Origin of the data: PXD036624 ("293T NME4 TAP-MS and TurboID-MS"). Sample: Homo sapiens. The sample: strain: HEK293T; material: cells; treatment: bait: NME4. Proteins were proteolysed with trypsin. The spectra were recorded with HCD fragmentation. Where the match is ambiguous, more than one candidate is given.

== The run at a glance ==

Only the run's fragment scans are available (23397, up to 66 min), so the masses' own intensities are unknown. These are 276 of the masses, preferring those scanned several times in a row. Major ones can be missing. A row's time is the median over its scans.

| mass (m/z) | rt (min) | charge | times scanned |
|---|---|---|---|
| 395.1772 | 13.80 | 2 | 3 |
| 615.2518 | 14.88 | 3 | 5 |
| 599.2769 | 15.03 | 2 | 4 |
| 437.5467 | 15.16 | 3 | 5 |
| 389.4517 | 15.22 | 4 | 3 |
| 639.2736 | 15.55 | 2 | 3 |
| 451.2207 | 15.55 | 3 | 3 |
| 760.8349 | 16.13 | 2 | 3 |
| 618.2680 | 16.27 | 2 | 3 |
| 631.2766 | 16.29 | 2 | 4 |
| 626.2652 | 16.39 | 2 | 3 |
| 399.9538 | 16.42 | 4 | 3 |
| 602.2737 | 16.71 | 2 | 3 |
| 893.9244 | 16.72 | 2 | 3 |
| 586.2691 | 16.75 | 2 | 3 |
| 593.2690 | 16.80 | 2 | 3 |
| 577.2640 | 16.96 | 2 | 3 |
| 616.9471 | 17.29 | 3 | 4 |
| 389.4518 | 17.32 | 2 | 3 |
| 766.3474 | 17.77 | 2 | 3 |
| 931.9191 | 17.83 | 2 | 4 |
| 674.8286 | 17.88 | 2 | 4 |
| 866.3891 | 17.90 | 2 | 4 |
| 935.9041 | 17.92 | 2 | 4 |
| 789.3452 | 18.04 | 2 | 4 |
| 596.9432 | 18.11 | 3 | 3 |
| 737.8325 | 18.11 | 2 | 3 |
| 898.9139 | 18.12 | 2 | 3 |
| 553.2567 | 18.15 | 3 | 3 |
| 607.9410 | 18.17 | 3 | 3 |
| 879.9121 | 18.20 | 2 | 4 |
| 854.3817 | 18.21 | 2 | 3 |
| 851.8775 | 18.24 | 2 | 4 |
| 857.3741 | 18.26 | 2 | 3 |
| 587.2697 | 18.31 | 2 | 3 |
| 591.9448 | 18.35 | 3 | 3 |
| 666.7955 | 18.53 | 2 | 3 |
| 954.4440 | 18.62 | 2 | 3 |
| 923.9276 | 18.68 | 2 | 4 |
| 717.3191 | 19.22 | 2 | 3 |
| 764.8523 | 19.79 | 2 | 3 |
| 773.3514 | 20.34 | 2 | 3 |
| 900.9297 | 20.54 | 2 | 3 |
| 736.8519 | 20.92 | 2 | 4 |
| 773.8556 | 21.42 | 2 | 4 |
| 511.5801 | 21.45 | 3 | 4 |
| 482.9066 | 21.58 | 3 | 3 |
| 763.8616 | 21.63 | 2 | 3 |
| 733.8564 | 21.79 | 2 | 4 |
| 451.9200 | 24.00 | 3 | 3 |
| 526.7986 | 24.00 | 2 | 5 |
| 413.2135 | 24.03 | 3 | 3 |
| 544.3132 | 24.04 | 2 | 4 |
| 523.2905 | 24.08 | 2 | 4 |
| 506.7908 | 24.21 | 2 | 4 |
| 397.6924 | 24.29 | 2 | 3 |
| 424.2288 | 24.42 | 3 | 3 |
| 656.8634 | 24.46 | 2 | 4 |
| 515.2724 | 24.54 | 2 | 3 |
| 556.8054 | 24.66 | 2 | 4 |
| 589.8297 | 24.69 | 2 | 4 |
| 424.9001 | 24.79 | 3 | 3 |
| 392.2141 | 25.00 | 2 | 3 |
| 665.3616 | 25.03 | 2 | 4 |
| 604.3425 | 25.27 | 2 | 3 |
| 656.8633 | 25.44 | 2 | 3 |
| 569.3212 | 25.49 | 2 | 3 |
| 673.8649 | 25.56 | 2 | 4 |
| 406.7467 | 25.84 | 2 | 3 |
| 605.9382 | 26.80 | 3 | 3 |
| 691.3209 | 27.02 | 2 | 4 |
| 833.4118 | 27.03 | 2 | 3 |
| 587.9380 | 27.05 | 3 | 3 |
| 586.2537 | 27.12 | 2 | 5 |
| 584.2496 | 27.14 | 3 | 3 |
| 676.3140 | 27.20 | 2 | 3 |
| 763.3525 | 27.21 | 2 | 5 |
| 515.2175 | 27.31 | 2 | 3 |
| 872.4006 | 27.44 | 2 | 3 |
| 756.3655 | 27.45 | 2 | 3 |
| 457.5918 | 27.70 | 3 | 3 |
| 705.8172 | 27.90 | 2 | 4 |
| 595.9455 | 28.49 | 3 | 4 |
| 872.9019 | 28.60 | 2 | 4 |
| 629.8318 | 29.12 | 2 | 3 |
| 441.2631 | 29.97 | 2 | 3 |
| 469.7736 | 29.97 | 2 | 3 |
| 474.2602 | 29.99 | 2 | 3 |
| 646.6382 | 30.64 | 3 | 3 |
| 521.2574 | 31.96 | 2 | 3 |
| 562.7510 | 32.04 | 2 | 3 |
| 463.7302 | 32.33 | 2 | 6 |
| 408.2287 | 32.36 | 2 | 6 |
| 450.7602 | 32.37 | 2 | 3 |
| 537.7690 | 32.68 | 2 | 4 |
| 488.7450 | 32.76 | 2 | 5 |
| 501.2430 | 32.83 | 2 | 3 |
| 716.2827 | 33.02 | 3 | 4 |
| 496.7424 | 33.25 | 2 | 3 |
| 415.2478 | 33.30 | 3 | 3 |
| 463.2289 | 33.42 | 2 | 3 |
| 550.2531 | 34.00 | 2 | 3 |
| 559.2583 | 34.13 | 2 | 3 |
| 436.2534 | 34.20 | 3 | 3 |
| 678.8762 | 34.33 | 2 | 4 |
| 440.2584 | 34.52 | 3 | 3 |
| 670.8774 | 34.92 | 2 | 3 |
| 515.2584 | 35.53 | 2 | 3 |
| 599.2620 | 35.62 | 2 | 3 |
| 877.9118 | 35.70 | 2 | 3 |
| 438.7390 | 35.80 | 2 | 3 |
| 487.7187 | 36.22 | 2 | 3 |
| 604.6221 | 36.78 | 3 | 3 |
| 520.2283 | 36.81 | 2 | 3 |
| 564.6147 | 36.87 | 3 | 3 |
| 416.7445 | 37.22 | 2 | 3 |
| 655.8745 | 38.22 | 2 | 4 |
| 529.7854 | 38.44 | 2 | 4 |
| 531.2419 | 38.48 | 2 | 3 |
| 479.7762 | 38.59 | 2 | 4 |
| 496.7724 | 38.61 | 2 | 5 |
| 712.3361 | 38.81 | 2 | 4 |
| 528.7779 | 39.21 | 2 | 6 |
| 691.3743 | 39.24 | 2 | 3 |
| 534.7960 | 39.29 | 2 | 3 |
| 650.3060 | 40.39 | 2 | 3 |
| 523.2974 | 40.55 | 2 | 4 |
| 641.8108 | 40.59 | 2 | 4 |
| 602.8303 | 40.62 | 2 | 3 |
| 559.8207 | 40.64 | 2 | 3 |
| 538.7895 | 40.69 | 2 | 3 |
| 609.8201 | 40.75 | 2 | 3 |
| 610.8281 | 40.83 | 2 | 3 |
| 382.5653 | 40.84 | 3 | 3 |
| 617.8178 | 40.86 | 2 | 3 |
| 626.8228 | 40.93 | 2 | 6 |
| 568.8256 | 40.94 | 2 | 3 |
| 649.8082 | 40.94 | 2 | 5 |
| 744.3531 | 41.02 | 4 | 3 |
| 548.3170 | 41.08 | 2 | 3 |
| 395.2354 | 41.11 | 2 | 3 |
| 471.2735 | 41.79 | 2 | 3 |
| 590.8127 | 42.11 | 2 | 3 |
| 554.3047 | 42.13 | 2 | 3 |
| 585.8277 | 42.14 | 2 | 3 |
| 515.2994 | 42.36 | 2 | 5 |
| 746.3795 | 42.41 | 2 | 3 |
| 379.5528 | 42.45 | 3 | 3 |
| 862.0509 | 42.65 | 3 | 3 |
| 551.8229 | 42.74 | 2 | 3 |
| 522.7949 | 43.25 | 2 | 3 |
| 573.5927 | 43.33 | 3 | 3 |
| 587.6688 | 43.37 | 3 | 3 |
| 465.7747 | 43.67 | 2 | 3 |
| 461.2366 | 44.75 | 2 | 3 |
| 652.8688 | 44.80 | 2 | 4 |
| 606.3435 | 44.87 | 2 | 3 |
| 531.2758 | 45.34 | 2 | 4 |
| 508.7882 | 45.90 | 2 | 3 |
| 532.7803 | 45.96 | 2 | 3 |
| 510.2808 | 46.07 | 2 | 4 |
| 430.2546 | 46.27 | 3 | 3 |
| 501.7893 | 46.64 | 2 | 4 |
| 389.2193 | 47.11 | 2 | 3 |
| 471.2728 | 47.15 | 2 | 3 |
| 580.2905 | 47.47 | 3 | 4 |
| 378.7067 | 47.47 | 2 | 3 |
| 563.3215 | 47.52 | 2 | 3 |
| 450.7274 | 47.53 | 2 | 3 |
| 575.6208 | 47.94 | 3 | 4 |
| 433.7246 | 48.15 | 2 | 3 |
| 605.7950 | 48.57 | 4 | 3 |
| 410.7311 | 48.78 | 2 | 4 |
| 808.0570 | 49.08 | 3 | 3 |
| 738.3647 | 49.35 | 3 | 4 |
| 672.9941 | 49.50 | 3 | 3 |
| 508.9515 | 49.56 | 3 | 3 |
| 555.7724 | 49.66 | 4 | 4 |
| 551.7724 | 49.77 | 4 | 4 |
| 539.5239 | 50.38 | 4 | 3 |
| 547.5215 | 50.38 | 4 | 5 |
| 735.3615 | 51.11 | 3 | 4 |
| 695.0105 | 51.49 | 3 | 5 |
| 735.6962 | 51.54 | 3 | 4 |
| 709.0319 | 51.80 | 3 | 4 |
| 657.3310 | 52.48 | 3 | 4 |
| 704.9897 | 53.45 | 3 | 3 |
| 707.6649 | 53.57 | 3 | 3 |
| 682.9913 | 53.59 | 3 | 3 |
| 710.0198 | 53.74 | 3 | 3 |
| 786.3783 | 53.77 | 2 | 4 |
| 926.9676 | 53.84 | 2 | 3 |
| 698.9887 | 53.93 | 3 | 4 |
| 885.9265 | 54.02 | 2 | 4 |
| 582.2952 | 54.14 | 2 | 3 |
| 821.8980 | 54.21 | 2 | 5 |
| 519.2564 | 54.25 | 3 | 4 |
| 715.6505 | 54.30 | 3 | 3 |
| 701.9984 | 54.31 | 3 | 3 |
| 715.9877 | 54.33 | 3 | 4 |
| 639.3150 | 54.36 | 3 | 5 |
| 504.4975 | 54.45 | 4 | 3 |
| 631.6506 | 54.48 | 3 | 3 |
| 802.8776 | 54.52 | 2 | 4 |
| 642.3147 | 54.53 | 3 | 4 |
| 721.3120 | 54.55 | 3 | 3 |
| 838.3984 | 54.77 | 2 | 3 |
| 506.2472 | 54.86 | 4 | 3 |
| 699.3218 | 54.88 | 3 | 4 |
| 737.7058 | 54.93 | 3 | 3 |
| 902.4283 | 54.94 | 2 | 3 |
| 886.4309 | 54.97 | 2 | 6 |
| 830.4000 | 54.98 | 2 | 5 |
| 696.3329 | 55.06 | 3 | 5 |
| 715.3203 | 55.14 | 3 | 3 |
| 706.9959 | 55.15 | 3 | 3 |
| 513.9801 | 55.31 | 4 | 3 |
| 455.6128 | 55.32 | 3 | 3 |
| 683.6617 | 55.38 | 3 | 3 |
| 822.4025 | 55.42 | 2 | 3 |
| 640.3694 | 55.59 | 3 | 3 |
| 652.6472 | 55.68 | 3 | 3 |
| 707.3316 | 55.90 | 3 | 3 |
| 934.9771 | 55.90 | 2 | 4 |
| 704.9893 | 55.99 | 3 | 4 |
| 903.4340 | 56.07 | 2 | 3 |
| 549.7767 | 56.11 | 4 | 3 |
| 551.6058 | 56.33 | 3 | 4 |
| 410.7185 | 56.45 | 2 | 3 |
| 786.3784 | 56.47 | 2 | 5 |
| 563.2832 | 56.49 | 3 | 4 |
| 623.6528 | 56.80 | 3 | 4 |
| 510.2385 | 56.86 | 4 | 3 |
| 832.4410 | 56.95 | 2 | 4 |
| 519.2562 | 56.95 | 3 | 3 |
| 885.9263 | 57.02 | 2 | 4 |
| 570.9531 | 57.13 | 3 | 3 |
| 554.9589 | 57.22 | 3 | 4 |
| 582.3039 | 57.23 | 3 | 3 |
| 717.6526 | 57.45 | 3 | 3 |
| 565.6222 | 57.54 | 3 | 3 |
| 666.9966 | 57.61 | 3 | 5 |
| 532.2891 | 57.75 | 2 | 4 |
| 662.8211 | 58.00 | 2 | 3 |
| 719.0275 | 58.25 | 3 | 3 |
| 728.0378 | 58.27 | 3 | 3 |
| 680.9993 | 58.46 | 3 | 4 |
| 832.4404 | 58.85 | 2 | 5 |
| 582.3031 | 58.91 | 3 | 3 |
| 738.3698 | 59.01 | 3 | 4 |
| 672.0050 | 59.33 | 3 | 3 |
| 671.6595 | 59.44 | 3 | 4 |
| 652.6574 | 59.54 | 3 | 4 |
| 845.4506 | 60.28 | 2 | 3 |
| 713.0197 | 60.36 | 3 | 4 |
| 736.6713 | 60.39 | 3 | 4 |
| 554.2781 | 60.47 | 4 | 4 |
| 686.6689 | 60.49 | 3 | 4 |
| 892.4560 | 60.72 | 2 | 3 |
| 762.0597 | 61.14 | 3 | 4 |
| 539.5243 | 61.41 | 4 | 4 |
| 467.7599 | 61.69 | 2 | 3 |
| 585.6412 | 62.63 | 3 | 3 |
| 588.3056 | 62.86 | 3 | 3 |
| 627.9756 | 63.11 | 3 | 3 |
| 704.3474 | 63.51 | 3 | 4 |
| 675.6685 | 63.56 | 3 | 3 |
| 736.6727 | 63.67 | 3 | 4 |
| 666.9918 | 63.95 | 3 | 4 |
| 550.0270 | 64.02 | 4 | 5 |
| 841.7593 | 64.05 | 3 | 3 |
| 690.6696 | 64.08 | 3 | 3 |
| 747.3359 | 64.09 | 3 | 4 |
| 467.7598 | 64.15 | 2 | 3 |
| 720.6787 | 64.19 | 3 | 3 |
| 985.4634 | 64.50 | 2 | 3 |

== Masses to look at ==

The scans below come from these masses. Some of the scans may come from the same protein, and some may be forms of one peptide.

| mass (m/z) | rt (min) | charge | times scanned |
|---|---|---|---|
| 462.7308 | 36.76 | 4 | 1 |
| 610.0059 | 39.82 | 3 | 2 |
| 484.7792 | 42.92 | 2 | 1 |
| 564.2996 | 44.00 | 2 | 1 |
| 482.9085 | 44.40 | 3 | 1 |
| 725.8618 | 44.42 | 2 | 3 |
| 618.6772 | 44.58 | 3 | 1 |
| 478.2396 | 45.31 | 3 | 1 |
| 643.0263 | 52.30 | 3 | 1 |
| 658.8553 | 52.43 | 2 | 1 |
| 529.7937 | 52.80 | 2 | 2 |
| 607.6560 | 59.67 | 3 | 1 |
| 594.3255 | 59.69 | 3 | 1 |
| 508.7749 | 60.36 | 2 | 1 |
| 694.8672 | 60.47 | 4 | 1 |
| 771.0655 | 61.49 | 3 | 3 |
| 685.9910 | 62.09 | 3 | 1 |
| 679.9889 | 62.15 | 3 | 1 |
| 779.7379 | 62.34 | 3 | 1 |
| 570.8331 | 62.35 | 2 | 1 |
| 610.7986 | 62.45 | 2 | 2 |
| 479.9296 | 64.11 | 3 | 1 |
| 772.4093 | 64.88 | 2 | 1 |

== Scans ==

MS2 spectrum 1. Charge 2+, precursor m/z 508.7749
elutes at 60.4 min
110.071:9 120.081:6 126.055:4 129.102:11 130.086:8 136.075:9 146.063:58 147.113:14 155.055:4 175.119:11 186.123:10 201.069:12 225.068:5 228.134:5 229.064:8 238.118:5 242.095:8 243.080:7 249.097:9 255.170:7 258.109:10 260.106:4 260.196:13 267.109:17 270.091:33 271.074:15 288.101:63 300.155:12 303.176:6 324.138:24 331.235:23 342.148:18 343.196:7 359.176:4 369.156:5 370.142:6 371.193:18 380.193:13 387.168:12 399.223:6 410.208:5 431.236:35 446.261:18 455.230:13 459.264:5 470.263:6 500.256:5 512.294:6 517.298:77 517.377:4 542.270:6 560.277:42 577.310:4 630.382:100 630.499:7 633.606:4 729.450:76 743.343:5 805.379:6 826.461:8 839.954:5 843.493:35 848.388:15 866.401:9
Hits:
* [Delta:H(2)C(2)]-M[Oxidation]NVLADALK (90%)
Source protein: Small ribosomal subunit protein uS8 (RPS15A, P62244)
Ions assigned: y1-H2O = 129.102 | y1-NH3 = 130.086 | a1 = 146.063 | y1 = 147.113 | internal ADA = 258.109 | a2 = 260.106 | y2 = 260.196 | b2-H2O = 270.091 | b2-NH3 = 271.074 | b2 = 288.101 | internal LAD = 300.155 | y3 = 331.235 | a3 = 359.176 | b3-H2O = 369.156 | b3-NH3 = 370.142 | internal LADA = 371.193 | b3 = 387.168 | internal VLAD = 399.223 | y4 = 446.261 | b4 = 500.256 | y5 = 517.298 | y6 = 630.382 | y7 = 729.450 | y8-NH3 = 826.461 | y8 = 843.493

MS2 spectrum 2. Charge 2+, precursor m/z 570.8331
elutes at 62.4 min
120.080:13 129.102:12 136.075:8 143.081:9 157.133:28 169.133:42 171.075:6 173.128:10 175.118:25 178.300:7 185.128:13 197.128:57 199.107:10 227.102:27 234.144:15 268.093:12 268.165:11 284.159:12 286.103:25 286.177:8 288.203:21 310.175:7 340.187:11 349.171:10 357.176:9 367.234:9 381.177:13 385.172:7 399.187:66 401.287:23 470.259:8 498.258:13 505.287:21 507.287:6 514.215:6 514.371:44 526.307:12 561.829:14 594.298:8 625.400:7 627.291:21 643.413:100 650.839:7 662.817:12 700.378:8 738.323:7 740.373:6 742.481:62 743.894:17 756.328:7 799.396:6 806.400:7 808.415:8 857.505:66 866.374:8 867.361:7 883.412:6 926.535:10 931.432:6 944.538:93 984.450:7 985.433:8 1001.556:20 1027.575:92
Hits:
* [Delta:H(2)C(2)]-IGSDVELLLR (90%)
Source protein: Complex III assembly factor LYRM7 (LYRM7, Q5U5X0)
Ions assigned: a2 = 169.133 | y1 = 175.118 | b2 = 197.128 | b3 = 284.159 | y2 = 288.203 | b4-H2O = 381.177 | b4 = 399.187 | y3 = 401.287 | a5 = 470.259 | b5 = 498.258 | y4 = 514.371 | parent-H2O^2+ = 561.829 | y5-H2O = 625.400 | b6 = 627.291 | y5 = 643.413 | b7 = 740.373 | y6 = 742.481 | y7 = 857.505 | y8-H2O = 926.535 | y8 = 944.538 | y9 = 1001.556

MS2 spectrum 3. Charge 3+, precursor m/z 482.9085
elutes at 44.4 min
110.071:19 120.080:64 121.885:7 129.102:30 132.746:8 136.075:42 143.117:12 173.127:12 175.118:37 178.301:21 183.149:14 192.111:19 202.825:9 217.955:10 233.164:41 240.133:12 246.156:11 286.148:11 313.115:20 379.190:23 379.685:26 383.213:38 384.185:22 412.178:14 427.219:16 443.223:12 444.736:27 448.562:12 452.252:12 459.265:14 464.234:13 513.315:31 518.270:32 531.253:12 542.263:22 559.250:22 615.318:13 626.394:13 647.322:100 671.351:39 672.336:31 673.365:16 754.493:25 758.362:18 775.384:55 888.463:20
Hits:
* GDT[Dehydrated]GVFLQYTHAR (45%)
* GD[Dehydrated]TGVFLQYTHAR (40%)
* something unlisted (15%)
Source protein: Probable arginine--tRNA ligase, mitochondrial (RARS2, Q5T160)
Ions assigned for the first candidate: Imm-H = 110.071 | Imm-F = 120.080 | Imm-Y = 136.075 | y1 = 175.118 | y3^2+ = 192.111 | internal T[Dehydrated]GV = 240.133 | y2 = 246.156 | b4 = 313.115 | y6-H2O^2+ = 379.190 | y6-NH3^2+ = 379.685 | y3 = 383.213 | a5 = 384.185 | b5 = 412.178 | y7^2+ = 444.736 | y8^2+ = 518.270 | a6 = 531.253 | b6 = 559.250 | y5 = 647.322 | b7 = 672.336 | y6-NH3 = 758.362 | y6 = 775.384 | y7 = 888.463

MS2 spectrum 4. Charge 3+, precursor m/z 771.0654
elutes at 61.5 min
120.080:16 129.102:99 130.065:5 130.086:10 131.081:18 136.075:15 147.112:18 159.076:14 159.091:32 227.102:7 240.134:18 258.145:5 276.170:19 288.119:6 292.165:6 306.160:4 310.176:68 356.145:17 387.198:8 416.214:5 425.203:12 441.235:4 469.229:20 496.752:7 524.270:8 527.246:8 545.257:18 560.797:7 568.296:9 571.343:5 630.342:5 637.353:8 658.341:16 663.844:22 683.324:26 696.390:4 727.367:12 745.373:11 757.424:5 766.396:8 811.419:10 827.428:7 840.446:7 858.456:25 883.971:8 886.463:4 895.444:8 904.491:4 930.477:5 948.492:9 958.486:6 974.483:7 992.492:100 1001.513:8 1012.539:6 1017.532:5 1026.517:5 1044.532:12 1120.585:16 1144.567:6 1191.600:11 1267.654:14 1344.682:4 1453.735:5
Hits:
* SAEKEISLWFKPEELVDYK (99%)
Source protein: Nucleoside diphosphate kinase B (NME2, P22392)
Ions assigned: Imm-F = 120.080 | y1-H2O = 129.102 | y1-NH3 = 130.086 | a2 = 131.081 | Imm-Y = 136.075 | y1 = 147.112 | b2 = 159.076 | Imm-W = 159.091 | internal PE = 227.102 | internal EK-H2O = 240.134 | internal EK = 258.145 | internal FK = 276.170 | b3 = 288.119 | y2-H2O = 292.165 | y2 = 310.176 | internal PEE = 356.145 | b4 = 416.214 | y3 = 425.203 | internal PEEL = 469.229 | y8^2+ = 496.752 | y4 = 524.270 | b5-H2O = 527.246 | b5 = 545.257 | y9^2+ = 560.797 | internal PEELV = 568.296 | a6 = 630.342 | y5 = 637.353 | b6 = 658.341 | internal PEELVD = 683.324 | y11^2+ = 727.367 | b7 = 745.373 | y6 = 766.396 | y13^2+ = 827.428 | b8-H2O = 840.446 | b8 = 858.456 | y14^2+ = 883.971 | y7 = 895.444 | y15^2+ = 948.492 | y8-H2O = 974.483 | y8 = 992.492 | b17^2+ = 1001.513 | y16^2+ = 1012.539 | b9-H2O = 1026.517 | b9 = 1044.532 | y9 = 1120.585 | b10 = 1191.600 | y10 = 1267.654 | y11 = 1453.735

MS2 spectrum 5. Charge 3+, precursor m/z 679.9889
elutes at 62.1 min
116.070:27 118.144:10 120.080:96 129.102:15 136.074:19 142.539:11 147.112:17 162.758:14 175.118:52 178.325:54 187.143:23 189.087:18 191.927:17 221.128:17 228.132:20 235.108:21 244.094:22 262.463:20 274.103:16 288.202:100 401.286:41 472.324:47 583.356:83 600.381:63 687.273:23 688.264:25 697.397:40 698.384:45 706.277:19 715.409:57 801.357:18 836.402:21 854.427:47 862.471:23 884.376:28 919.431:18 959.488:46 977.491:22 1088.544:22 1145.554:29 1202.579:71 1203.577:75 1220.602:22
Hits: no peptide assigned

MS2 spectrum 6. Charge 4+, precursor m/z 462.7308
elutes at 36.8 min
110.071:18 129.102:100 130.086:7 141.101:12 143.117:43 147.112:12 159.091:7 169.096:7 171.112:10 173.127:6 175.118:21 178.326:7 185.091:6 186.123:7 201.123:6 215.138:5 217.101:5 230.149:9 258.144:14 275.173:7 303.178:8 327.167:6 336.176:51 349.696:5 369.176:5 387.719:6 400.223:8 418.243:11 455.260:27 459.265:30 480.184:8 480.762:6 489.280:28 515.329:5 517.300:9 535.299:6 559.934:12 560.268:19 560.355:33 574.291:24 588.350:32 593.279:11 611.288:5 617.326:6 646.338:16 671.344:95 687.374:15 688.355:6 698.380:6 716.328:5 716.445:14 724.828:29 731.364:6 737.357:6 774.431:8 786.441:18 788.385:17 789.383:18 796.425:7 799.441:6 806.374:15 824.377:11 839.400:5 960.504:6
Hits:
* AVTKDEDEWKELEQK (99%)
Source protein: Protein CDV3 homolog (CDV3, Q9UKY7)
Ions assigned: y1-H2O = 129.102 | y1-NH3 = 130.086 | a2 = 143.117 | y1 = 147.112 | Imm-W = 159.091 | b2 = 171.112 | b5^2+ = 258.144 | y2 = 275.173 | y6^2+ = 387.719 | y7^2+ = 480.762 | y4 = 517.300 | y13^3+ = 559.934 | y13^3+ iso1 = 560.268 | b10-NH3^2+ = 593.279 | y5 = 646.338 | y11^2+ = 724.828 | y6 = 774.431 | y13^2+ = 839.400 | y7 = 960.504

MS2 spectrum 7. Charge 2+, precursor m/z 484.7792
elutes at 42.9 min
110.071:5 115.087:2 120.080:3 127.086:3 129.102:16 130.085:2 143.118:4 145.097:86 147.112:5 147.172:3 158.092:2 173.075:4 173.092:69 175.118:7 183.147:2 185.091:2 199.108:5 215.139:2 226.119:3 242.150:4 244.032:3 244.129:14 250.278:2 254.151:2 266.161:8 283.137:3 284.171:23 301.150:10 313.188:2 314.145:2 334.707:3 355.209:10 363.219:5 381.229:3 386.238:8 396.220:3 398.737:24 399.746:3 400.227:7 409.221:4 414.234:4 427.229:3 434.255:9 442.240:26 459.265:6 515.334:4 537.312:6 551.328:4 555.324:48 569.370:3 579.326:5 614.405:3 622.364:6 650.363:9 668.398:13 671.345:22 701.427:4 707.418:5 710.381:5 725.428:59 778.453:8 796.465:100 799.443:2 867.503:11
Hits:
* TAAGILSAHK (99%)
Source protein: Pyrroline-5-carboxylate reductase 2 (PYCR2, Q96C36)
Ions assigned: Imm-H = 110.071 | y1-H2O = 129.102 | y1-NH3 = 130.085 | a2 = 145.097 | y1 = 147.112 | b2 = 173.092 | b3-H2O = 226.119 | internal AGI = 242.150 | b3 = 244.129 | y2-H2O = 266.161 | b4-H2O = 283.137 | y2 = 284.171 | b4 = 301.150 | internal AAGI = 313.188 | y6^2+ = 334.707 | y3 = 355.209 | y7^2+ = 363.219 | a5 = 386.238 | b5-H2O = 396.220 | y8^2+ = 398.737 | internal LSAH = 409.221 | b5 = 414.234 | y9^2+ = 434.255 | y4 = 442.240 | y5-H2O = 537.312 | y5 = 555.324 | y7-H2O = 707.418 | y7 = 725.428 | y8-H2O = 778.453 | y8 = 796.465 | y9 = 867.503

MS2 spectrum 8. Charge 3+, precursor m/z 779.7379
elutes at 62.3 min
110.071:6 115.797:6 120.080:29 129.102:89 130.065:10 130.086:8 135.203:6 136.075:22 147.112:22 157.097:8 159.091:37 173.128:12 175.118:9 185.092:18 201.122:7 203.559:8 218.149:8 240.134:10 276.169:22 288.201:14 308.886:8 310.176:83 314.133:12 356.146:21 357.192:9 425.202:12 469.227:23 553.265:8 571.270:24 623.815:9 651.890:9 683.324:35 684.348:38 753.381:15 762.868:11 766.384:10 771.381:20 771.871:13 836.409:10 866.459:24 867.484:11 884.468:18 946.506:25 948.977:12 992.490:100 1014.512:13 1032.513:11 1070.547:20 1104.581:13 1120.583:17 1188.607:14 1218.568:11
Compared with scan 4, the neutral mass is about 26.02 Da heavier. The peaks in common include scan 4's y1, y2, y3, y8 and y9. Moved by the same mass: scan 4's b2 to 185.092, b3 to 314.133, b5 to 571.270, b6 to 684.348, b7 to 771.381.
Hits:
* [Delta:H(2)C(2)]-SAEKEISLWFKPEELVDYK (85%)
* something unlisted (15%)
Source protein: Nucleoside diphosphate kinase B (NME2, P22392)
Ions assigned: Imm-F = 120.080 | y1-H2O = 129.102 | y1-NH3 = 130.086 | Imm-Y = 136.075 | y1 = 147.112 | a2 = 157.097 | Imm-W = 159.091 | internal IS-CO = 173.128 | b2 = 185.092 | internal IS = 201.122 | internal FK = 276.169 | y2 = 310.176 | b3 = 314.133 | internal PEE = 356.146 | y3 = 425.202 | internal PEEL = 469.227 | b5-H2O = 553.265 | b5 = 571.270 | internal PEELVD = 683.324 | b6 = 684.348 | b7-H2O = 753.381 | b7 = 771.381 | b8-H2O = 866.459 | b8 = 884.468 | y8 = 992.490 | b17^2+ = 1014.512 | b9 = 1070.547 | y9 = 1120.583

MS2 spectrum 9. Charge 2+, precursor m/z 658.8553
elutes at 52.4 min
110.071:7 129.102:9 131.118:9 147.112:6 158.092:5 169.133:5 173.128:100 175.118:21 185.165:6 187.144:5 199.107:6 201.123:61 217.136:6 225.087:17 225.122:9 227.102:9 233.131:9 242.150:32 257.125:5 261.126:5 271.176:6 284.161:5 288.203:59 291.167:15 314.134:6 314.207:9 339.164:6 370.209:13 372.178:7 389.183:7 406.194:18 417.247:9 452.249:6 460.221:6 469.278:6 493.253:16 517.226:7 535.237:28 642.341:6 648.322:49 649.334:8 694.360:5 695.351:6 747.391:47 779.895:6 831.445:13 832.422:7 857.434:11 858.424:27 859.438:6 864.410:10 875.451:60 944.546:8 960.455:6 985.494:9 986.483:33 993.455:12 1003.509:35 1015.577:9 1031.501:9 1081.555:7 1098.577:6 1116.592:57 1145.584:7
Hits:
* TVLQQVIEDGSK (99%)
Source protein: Probable arginine--tRNA ligase, mitochondrial (RARS2, Q5T160)
Ions assigned: y1-H2O = 129.102 | y1 = 147.112 | a2 = 173.128 | b2 = 201.123 | internal LQ = 242.150 | internal QQ = 257.125 | y3 = 291.167 | b3 = 314.207 | internal LQQ = 370.209 | y4 = 406.194 | internal VLQQ = 469.278 | y9-H2O^2+ = 493.253 | y5-H2O = 517.226 | y5 = 535.237 | y6 = 648.322 | y7 = 747.391 | y8-H2O = 857.434 | y8-NH3 = 858.424 | y8 = 875.451 | y9-H2O = 985.494 | y9-NH3 = 986.483 | y9 = 1003.509 | y10-H2O = 1098.577 | y10 = 1116.592

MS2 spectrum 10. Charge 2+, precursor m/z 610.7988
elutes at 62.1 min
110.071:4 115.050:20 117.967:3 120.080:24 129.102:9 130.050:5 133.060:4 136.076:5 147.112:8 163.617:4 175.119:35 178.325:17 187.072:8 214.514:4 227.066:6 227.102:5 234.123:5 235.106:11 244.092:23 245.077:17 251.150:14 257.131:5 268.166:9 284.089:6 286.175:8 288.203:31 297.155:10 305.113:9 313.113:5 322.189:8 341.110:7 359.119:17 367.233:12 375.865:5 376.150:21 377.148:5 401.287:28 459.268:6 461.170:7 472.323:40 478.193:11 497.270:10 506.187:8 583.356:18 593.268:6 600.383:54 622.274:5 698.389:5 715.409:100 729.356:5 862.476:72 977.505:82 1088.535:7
Hits:
* GGEDFDQALLR (99%)
Source protein: Stress-70 protein, mitochondrial (HSPA9, P38646)
Ions assigned: b2 = 115.050 | Imm-F = 120.080 | y1 = 175.119 | internal GE = 187.072 | internal ED-H2O = 227.066 | b3 = 244.092 | internal ED = 245.077 | y2 = 288.203 | b4-H2O = 341.110 | b4 = 359.119 | y3 = 401.287 | y4 = 472.323 | a5 = 478.193 | b5 = 506.187 | y5-NH3 = 583.356 | y5 = 600.383 | y6-NH3 = 698.389 | y6 = 715.409 | y7 = 862.476 | y8 = 977.505 | y9-H2O = 1088.535

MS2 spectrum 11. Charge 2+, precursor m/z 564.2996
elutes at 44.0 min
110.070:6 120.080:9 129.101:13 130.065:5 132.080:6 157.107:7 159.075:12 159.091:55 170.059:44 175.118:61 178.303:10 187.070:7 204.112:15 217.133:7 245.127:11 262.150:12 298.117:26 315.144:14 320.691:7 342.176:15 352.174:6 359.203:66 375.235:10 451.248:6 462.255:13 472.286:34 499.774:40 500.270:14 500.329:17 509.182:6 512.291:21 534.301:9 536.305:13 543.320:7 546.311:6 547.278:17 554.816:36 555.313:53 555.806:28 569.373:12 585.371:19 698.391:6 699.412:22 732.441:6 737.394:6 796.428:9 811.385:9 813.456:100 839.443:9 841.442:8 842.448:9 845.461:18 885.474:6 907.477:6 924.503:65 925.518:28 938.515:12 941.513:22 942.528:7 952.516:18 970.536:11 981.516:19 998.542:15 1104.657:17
Hits:
* WQNNLLPSR (99%)
Source protein: Small ribosomal subunit protein uS8 (RPS15A, P62244)
Ions assigned: y1-H2O = 157.107 | Imm-W = 159.091 | y1 = 175.118 | y2-NH3 = 245.127 | y2 = 262.150 | b2-NH3 = 298.117 | b2 = 315.144 | y3-NH3 = 342.176 | y3 = 359.203 | y8-H2O^2+ = 462.255 | y4 = 472.286 | y5 = 585.371 | y6 = 699.412 | y7-NH3 = 796.428 | y7 = 813.456 | y8 = 941.513

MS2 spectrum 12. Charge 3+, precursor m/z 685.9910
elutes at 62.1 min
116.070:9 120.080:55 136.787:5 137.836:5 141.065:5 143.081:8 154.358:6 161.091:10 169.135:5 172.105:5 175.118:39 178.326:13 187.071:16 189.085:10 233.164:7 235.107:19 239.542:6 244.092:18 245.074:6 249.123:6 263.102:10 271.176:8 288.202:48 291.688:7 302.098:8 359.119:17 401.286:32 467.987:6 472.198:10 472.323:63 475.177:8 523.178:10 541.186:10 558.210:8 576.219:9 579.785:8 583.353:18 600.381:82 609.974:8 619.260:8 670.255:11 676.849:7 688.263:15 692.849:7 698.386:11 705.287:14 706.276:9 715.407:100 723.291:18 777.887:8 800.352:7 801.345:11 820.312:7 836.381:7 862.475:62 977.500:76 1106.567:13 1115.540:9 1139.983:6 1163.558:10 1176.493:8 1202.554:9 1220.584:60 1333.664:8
Relative to scan 10, this peptide measures about 835.37 Da heavier. The peaks in common include scan 10's y1, y2, y3, y4, y5, y6, y7 and y8.
Hits:
* STNGDTFLGGEDFDQALLR (99%)
Source protein: Stress-70 protein, mitochondrial (HSPA9, P38646)
Ions assigned: Imm-F = 120.080 | a2 = 161.091 | y1 = 175.118 | internal GE = 187.071 | b2 = 189.085 | internal DF-CO = 235.107 | internal DQ = 244.092 | internal ED = 245.074 | internal TF = 249.123 | internal DF = 263.102 | y2-NH3 = 271.176 | y2 = 288.202 | internal GED = 302.098 | internal GGED = 359.119 | y3 = 401.286 | y4 = 472.323 | b5 = 475.177 | b6-H2O = 558.210 | b6 = 576.219 | y5-NH3 = 583.353 | y5 = 600.381 | y6-NH3 = 698.386 | b7-H2O = 705.287 | y6 = 715.407 | b7 = 723.291 | b8 = 836.381 | y7 = 862.475 | y8 = 977.500 | y10 = 1163.558 | y11 = 1220.584 | y12 = 1333.664

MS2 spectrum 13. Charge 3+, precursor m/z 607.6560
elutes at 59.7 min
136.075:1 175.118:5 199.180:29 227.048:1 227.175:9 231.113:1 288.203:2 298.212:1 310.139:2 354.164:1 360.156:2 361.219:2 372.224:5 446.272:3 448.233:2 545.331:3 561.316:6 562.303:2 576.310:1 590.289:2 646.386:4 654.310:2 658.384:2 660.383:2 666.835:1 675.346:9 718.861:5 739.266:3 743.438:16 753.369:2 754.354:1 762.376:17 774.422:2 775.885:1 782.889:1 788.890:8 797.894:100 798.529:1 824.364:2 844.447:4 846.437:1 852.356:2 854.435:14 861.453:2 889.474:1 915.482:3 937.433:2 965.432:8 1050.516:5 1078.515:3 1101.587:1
Hits:
* IIASSPEMNLPTVSALR with a sodium ion in place of a proton (+21.982 Da); the site is not settled (90%)
Source protein: Pyrroline-5-carboxylate reductase 2 (PYCR2, Q96C36)
Ions assigned: y1 = 175.118 | a2 = 199.180 | b2 = 227.175 | y2 = 288.203 | b3 = 298.212 | y7^2+ = 372.224 | y4 = 446.272 | y6 = 646.386 | y12-NH3^2+ = 666.835 | y12^2+ = 675.346 | y13^2+ = 718.861 | y7 = 743.438 | y14-H2O^2+ = 753.369 | y14^2+ = 762.376 | y15-H2O^2+ = 788.890 | y15^2+ = 797.894 | y16^2+ = 854.435 | a9 = 937.433 | b9 = 965.432 | a10 = 1050.516 | b10 = 1078.515

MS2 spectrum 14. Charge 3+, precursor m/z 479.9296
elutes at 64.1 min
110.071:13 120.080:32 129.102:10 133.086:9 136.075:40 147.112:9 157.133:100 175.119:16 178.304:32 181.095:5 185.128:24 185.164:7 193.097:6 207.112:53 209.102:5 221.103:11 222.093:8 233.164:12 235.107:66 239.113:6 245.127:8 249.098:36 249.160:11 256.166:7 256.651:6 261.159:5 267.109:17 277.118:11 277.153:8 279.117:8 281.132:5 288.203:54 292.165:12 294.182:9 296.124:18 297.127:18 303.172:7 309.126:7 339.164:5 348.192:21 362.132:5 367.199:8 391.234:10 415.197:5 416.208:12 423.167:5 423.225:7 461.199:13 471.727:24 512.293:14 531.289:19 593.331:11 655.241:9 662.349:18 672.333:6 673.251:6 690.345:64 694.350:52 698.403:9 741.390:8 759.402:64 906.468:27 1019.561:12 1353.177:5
Hits:
* AIAYLFPS[Dehydrated]GLFEK (90%)
Source protein: Small ribosomal subunit protein uS9m (MRPS9, P82933)
Ions assigned: Imm-F = 120.080 | y1-H2O = 129.102 | Imm-Y = 136.075 | y1 = 147.112 | a2 = 157.133 | b2 = 185.128 | b3 = 256.166 | internal IAY = 348.192 | y3 = 423.225 | y5 = 593.331 | y6 = 662.349 | y7-H2O = 741.390 | y7 = 759.402 | y8 = 906.468 | y9 = 1019.561

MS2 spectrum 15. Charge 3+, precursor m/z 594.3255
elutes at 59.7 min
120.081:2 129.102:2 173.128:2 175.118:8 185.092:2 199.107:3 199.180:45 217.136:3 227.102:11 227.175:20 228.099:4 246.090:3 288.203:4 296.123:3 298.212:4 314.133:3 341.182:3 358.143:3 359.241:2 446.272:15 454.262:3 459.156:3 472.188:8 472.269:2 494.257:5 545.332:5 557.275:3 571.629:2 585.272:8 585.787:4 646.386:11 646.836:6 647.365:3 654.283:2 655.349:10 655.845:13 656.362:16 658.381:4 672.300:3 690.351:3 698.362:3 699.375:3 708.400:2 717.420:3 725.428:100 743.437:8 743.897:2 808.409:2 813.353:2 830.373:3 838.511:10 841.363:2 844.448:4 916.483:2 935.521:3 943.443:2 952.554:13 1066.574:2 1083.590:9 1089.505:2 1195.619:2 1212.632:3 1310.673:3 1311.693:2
Hits: no confident match

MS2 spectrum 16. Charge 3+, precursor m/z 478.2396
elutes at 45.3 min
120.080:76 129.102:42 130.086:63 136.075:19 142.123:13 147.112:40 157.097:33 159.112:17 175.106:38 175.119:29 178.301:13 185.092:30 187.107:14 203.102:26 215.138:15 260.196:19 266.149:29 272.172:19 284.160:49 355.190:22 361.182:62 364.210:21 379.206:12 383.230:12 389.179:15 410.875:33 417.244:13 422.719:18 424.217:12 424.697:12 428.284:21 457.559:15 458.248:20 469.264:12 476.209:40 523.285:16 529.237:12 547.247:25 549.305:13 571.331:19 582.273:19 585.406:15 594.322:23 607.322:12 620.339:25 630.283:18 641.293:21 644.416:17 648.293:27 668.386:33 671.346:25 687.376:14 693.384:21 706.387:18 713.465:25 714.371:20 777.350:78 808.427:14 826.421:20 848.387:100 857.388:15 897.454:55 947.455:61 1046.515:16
Hits:
* TTPSVVAFT[Dehydrated]ADGER (85%)
* something unlisted (15%)
Source protein: Stress-70 protein, mitochondrial (HSPA9, P38646)
Ions assigned: Imm-F = 120.080 | a2 = 175.106 | y1 = 175.119 | b2-H2O = 185.092 | b2 = 203.102 | internal PSV-H2O = 266.149 | internal PSV = 284.160 | y3 = 361.182 | internal PSVV = 383.230 | y7^2+ = 389.179 | y12^3+ = 410.875 | y8^2+ = 424.697 | y4 = 476.209 | y5-H2O = 529.237 | y5 = 547.247 | y6 = 630.283 | y7 = 777.350 | y8 = 848.387 | y9 = 947.455 | y10 = 1046.515

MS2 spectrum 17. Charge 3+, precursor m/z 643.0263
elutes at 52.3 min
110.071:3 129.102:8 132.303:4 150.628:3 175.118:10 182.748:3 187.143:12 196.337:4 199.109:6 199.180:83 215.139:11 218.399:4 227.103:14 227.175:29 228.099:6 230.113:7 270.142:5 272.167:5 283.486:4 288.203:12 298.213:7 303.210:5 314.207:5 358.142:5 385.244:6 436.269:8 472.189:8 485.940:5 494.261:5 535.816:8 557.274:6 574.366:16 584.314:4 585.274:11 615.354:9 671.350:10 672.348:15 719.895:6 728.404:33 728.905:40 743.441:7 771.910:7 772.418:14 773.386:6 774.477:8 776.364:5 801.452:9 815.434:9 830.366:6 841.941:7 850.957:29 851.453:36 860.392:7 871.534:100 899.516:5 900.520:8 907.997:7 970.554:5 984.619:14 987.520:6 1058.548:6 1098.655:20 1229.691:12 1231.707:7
Against scan 13, this peptide measures about 106.11 Da heavier. Shared peaks include that scan's b2 and b3. Moved by the same mass, divided by the ion's charge: scan 13's y12^2+ to 728.404 (y13^2+ here), y13^2+ to 771.910 (y14^2+ here), y14^2+ to 815.434 (y15^2+ here), y15^2+ to 850.957 (y16^2+ here).
Hits:
* IIASSPEMNLPTVSALRK (99%)
Source protein: Pyrroline-5-carboxylate reductase 2 (PYCR2, Q96C36)
Ions assigned: y1-H2O = 129.102 | internal PT = 199.109 | a2 = 199.180 | internal PE = 227.103 | b2 = 227.175 | b3 = 298.213 | y2 = 303.210 | internal PEM = 358.142 | b4 = 385.244 | y8^2+ = 436.269 | y5 = 574.366 | y11^2+ = 615.354 | y12-NH3^2+ = 671.350 | y13-NH3^2+ = 719.895 | y13^2+ = 728.404 | y13^2+ iso1 = 728.905 | y14^2+ = 771.910 | y14^2+ iso1 = 772.418 | y7 = 774.477 | y15^2+ = 815.434 | y16-H2O^2+ = 841.941 | y16^2+ = 850.957 | y16^2+ iso1 = 851.453 | y8 = 871.534 | y9 = 984.619 | y10 = 1098.655 | y11 = 1229.691

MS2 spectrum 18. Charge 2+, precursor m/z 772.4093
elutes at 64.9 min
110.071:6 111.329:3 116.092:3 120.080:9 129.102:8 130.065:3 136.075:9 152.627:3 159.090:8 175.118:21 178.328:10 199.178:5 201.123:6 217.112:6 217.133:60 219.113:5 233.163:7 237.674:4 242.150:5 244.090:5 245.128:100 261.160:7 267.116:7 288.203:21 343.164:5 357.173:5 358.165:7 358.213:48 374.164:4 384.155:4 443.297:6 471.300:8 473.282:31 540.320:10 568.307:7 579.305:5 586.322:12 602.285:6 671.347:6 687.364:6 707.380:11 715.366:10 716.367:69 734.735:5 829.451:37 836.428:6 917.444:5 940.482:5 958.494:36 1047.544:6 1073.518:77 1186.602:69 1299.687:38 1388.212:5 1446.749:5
Hits:
* PFILDEIGADVQAR (99%)
Source protein: Pyrroline-5-carboxylate reductase 2 (PYCR2, Q96C36)
Ions assigned: Imm-F = 120.080 | y1 = 175.118 | a2 = 217.133 | internal FI-CO = 233.163 | internal IGA = 242.150 | internal GAD = 244.090 | b2 = 245.128 | internal FI = 261.160 | internal IGAD = 357.173 | b3 = 358.213 | b4 = 471.300 | y4 = 473.282 | b5-H2O = 568.307 | b5 = 586.322 | b6 = 715.366 | y7 = 716.367 | y8 = 829.451 | y9-H2O = 940.482 | y9 = 958.494 | y10 = 1073.518 | y11 = 1186.602 | y12 = 1299.687 | y13 = 1446.749

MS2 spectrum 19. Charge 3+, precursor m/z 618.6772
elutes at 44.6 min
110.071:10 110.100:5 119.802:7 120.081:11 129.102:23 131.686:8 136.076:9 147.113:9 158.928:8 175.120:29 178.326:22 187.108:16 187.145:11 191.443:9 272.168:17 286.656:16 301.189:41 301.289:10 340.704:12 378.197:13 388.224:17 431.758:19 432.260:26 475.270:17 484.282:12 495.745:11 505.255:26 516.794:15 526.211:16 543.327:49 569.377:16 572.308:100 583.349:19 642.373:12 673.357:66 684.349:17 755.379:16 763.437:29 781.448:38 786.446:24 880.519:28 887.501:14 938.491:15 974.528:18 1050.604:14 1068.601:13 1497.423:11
Hits:
* [Delta:H(2)C(2)]-VKLESPTVSTLTPSSPGK (85%)
* something unlisted (15%)
Source protein: Pyrroline-5-carboxylate reductase 2 (PYCR2, Q96C36)
Ions assigned: y1-H2O = 129.102 | y1 = 147.113 | y2-NH3 = 187.108 | y6^2+ = 286.656 | y3 = 301.189 | b6^2+ = 340.704 | y4 = 388.224 | b8-H2O^2+ = 431.758 | b9-H2O^2+ = 475.270 | b9^2+ = 484.282 | y6 = 572.308 | b5 = 583.349 | y7 = 673.357 | b7-H2O = 763.437 | b7 = 781.448 | y8 = 786.446 | b8 = 880.519 | y9 = 887.501 | y10 = 974.528 | b10-H2O = 1050.604 | b10 = 1068.601

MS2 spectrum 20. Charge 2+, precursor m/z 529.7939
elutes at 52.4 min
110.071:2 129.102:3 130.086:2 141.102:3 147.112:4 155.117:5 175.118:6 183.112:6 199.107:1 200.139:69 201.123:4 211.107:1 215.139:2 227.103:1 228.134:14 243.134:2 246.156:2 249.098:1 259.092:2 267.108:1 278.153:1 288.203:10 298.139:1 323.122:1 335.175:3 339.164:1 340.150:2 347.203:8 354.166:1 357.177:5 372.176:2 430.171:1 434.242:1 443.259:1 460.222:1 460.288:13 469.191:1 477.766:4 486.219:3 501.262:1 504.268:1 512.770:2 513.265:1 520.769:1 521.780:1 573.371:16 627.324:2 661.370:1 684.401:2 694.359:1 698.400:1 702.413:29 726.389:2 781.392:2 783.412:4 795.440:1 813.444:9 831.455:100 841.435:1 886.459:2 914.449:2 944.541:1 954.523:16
Hits:
* NIEEILTAR (99%)
Source protein: DNL-type zinc finger protein (DNLZ, Q5SXM8)
Ions assigned: y1 = 175.118 | a2 = 200.139 | b2-NH3 = 211.107 | internal LT = 215.139 | b2 = 228.134 | internal IE = 243.134 | y2 = 246.156 | internal EE = 259.092 | b3-H2O = 339.164 | b3-NH3 = 340.150 | y3 = 347.203 | internal IEE-H2O = 354.166 | b3 = 357.177 | internal IEE = 372.176 | y4-NH3 = 443.259 | y4 = 460.288 | b4-NH3 = 469.191 | b4 = 486.219 | y5 = 573.371 | y6-H2O = 684.401 | y6 = 702.413 | y7 = 831.455 | y8 = 944.541

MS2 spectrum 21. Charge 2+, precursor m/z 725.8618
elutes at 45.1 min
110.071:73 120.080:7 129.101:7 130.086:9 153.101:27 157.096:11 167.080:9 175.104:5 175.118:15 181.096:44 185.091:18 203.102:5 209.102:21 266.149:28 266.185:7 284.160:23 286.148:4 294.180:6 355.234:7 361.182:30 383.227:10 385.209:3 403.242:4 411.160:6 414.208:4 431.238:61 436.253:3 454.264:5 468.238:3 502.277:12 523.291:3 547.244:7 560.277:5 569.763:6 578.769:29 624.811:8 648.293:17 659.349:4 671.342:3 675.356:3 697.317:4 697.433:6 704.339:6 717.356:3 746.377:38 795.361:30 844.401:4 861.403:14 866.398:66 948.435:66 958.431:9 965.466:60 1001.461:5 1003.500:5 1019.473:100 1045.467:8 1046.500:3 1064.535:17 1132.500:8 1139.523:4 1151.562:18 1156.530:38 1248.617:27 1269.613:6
Compared with scan 16, the neutral mass is about 18.01 Da heavier. Recurring here: scan 16's b2, y1, y3 and y5. Moved by the same mass: that scan's y6 to 648.293, y7 to 795.361, y8 to 866.398, y9 to 965.466, y10 to 1064.535.
Hits:
* TTPSVVAFTADGER (99%)
Source protein: Stress-70 protein, mitochondrial (HSPA9, P38646)
Ions assigned: Imm-F = 120.080 | y1 = 175.118 | b2-H2O = 185.091 | b2 = 203.102 | internal PSV-H2O = 266.149 | internal PSV = 284.160 | y2-H2O = 286.148 | y3 = 361.182 | internal PSVV = 383.227 | internal TPSV = 385.209 | internal PSVVA = 454.264 | y5 = 547.244 | y12^2+ = 624.811 | y6 = 648.293 | y7 = 795.361 | y8 = 866.398 | y9-NH3 = 948.435 | y9 = 965.466 | y10 = 1064.535 | y11 = 1151.562 | y12 = 1248.617

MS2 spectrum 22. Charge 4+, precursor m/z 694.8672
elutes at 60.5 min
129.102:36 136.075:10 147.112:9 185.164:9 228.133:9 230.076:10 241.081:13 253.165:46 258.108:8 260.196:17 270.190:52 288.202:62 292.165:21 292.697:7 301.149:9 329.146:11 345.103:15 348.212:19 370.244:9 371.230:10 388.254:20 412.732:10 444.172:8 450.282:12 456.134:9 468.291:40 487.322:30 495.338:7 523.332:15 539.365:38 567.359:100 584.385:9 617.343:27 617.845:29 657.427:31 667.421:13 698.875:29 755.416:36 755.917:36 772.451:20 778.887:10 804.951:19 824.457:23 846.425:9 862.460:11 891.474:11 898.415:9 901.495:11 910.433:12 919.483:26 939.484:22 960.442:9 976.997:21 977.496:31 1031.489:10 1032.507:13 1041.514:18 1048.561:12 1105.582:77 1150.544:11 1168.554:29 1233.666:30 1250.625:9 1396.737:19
Hits:
* IRPTVQEDGGDVIYKGFEDGIVQLK (99%)
Source protein: NFU1 iron-sulfur cluster scaffold homolog, mitochondrial (NFU1, Q9UMS0)
Ions assigned: y1-H2O = 129.102 | Imm-Y = 136.075 | y1 = 147.112 | internal VQ = 228.133 | internal DGG = 230.076 | b2-NH3 = 253.165 | internal QE = 258.108 | y2 = 260.196 | b2 = 270.190 | internal YK = 292.165 | internal GGDV = 329.146 | internal DGGD = 345.103 | b6^2+ = 348.212 | y3-H2O = 370.244 | y3-NH3 = 371.230 | y3 = 388.254 | b7^2+ = 412.732 | b4-H2O = 450.282 | b4 = 468.291 | y4 = 487.322 | a5 = 539.365 | b5 = 567.359 | y11^2+ = 617.343 | y11^2+ iso1 = 617.845 | y6 = 657.427 | y12^2+ = 698.875 | y13^2+ = 755.416 | y13^2+ iso1 = 755.917 | y7 = 772.451 | y14^2+ = 804.951 | b7 = 824.457 | y15^2+ = 862.460 | y8 = 901.495 | y17^2+ = 919.483 | b8 = 939.484 | y18^2+ = 976.997 | y18^2+ iso1 = 977.496 | y19-H2O^2+ = 1032.507 | y19^2+ = 1041.514 | y9 = 1048.561 | y10 = 1105.582 | b11-H2O = 1150.544 | b11 = 1168.554 | y11 = 1233.666 | y12 = 1396.737

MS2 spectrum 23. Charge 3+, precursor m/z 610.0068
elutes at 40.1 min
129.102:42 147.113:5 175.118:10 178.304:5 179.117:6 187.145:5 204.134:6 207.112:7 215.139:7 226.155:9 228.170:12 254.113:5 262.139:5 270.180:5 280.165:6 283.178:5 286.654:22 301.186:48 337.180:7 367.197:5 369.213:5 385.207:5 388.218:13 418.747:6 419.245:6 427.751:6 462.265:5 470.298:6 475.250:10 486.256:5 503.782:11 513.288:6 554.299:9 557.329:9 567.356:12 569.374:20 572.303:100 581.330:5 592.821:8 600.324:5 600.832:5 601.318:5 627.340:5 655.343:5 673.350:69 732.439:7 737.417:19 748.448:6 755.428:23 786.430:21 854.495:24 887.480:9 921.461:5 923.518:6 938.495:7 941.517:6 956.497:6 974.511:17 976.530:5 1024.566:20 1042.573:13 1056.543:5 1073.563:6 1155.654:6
Relative to scan 19, the neutral mass is about 26.01 Da lighter. Shared peaks include scan 19's y1, y3, y4, y6, y6^2+, y7, y8 and y10. Moved by the same mass: that scan's b5 to 557.329, b7 to 755.428, b8 to 854.495, b10 to 1042.573.
Hits:
* VKLESPTVSTLTPSSPGK (99%)
Source protein: Pyrroline-5-carboxylate reductase 2 (PYCR2, Q96C36)
Ions assigned: y1-H2O = 129.102 | y1 = 147.113 | internal TL-CO = 187.145 | y2 = 204.134 | internal TL = 215.139 | b2 = 228.170 | y3-H2O = 283.178 | y6^2+ = 286.654 | y3 = 301.186 | y7^2+ = 337.180 | b7-H2O^2+ = 369.213 | y8-NH3^2+ = 385.207 | y4 = 388.218 | b8-H2O^2+ = 418.747 | b8-H2O^2+ iso1 = 419.245 | b8^2+ = 427.751 | b9-H2O^2+ = 462.265 | b4 = 470.298 | y5 = 475.250 | internal PTVST = 486.256 | b5 = 557.329 | y6 = 572.303 | y13-H2O^2+ = 627.340 | y7-H2O = 655.343 | y7 = 673.350 | b7-H2O = 737.417 | b7 = 755.428 | y8 = 786.430 | b8 = 854.495 | y9 = 887.480 | b9-H2O = 923.518 | b9 = 941.517 | y10-H2O = 956.497 | y10 = 974.511 | b10-H2O = 1024.566 | b10 = 1042.573 | b11 = 1155.654

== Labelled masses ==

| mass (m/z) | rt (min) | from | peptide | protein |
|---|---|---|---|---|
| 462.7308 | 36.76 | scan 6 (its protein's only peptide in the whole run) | AVTKDEDEWKELEQK | CDV3 (rests on one peptide) |
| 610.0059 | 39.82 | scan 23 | VKLESPTVSTLTPSSPGK | PYCR2 |
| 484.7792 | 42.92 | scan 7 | TAAGILSAHK | PYCR2 |
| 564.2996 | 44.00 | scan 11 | WQNNLLPSR | RPS15A |
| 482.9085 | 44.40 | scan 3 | GDT[Dehydrated]GVFLQYTHAR (site uncertain) | RARS2 |
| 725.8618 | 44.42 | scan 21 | TTPSVVAFTADGER | HSPA9 |
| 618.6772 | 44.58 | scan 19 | [Delta:H(2)C(2)]-VKLESPTVSTLTPSSPGK | PYCR2 |
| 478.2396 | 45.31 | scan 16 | TTPSVVAFT[Dehydrated]ADGER | HSPA9 |
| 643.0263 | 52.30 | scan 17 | IIASSPEMNLPTVSALRK | PYCR2 |
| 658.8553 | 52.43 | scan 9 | TVLQQVIEDGSK | RARS2 |
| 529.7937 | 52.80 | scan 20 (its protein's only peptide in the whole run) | NIEEILTAR | DNLZ (rests on one peptide) |
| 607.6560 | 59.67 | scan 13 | IIASSPEMNLPTVSALR + a sodium ion in place of a proton (+21.982 Da) (site open) | PYCR2 |
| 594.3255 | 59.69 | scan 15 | unknown | - |
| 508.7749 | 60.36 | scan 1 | [Delta:H(2)C(2)]-M[Oxidation]NVLADALK | RPS15A |
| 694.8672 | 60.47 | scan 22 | IRPTVQEDGGDVIYKGFEDGIVQLK | NFU1 |
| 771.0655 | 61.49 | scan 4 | SAEKEISLWFKPEELVDYK | NME2 |
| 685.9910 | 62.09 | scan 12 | STNGDTFLGGEDFDQALLR | HSPA9 |
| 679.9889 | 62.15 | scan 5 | unknown | - |
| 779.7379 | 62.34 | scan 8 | [Delta:H(2)C(2)]-SAEKEISLWFKPEELVDYK | NME2 |
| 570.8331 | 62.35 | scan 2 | [Delta:H(2)C(2)]-IGSDVELLLR | LYRM7 |
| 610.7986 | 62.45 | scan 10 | GGEDFDQALLR | HSPA9 |
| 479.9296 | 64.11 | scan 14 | AIAYLFPS[Dehydrated]GLFEK | MRPS9 |
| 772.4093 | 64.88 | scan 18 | PFILDEIGADVQAR | PYCR2 |

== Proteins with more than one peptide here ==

- Scans 1 and 11: 2 peptides of Small ribosomal subunit protein uS8 (RPS15A, P62244). These scans cover residues 4-12 and 89-97 of its 130 residues.
- Scans 3 and 9: 2 peptides of Probable arginine--tRNA ligase, mitochondrial (RARS2, Q5T160). These scans cover residues 100-111 and 457-469 of its 578 residues.
- Scans 7, 13, 17, 18, 19 and 23: 5 peptides of Pyrroline-5-carboxylate reductase 2 (PYCR2, Q96C36). These scans cover residues 20-47, 76-89 and 290-307 of its 320 residues.
- Scans 10, 12, 16 and 21: 3 peptides of Stress-70 protein, mitochondrial (HSPA9, P38646). These scans cover residues 86-99 and 266-284 of its 679 residues.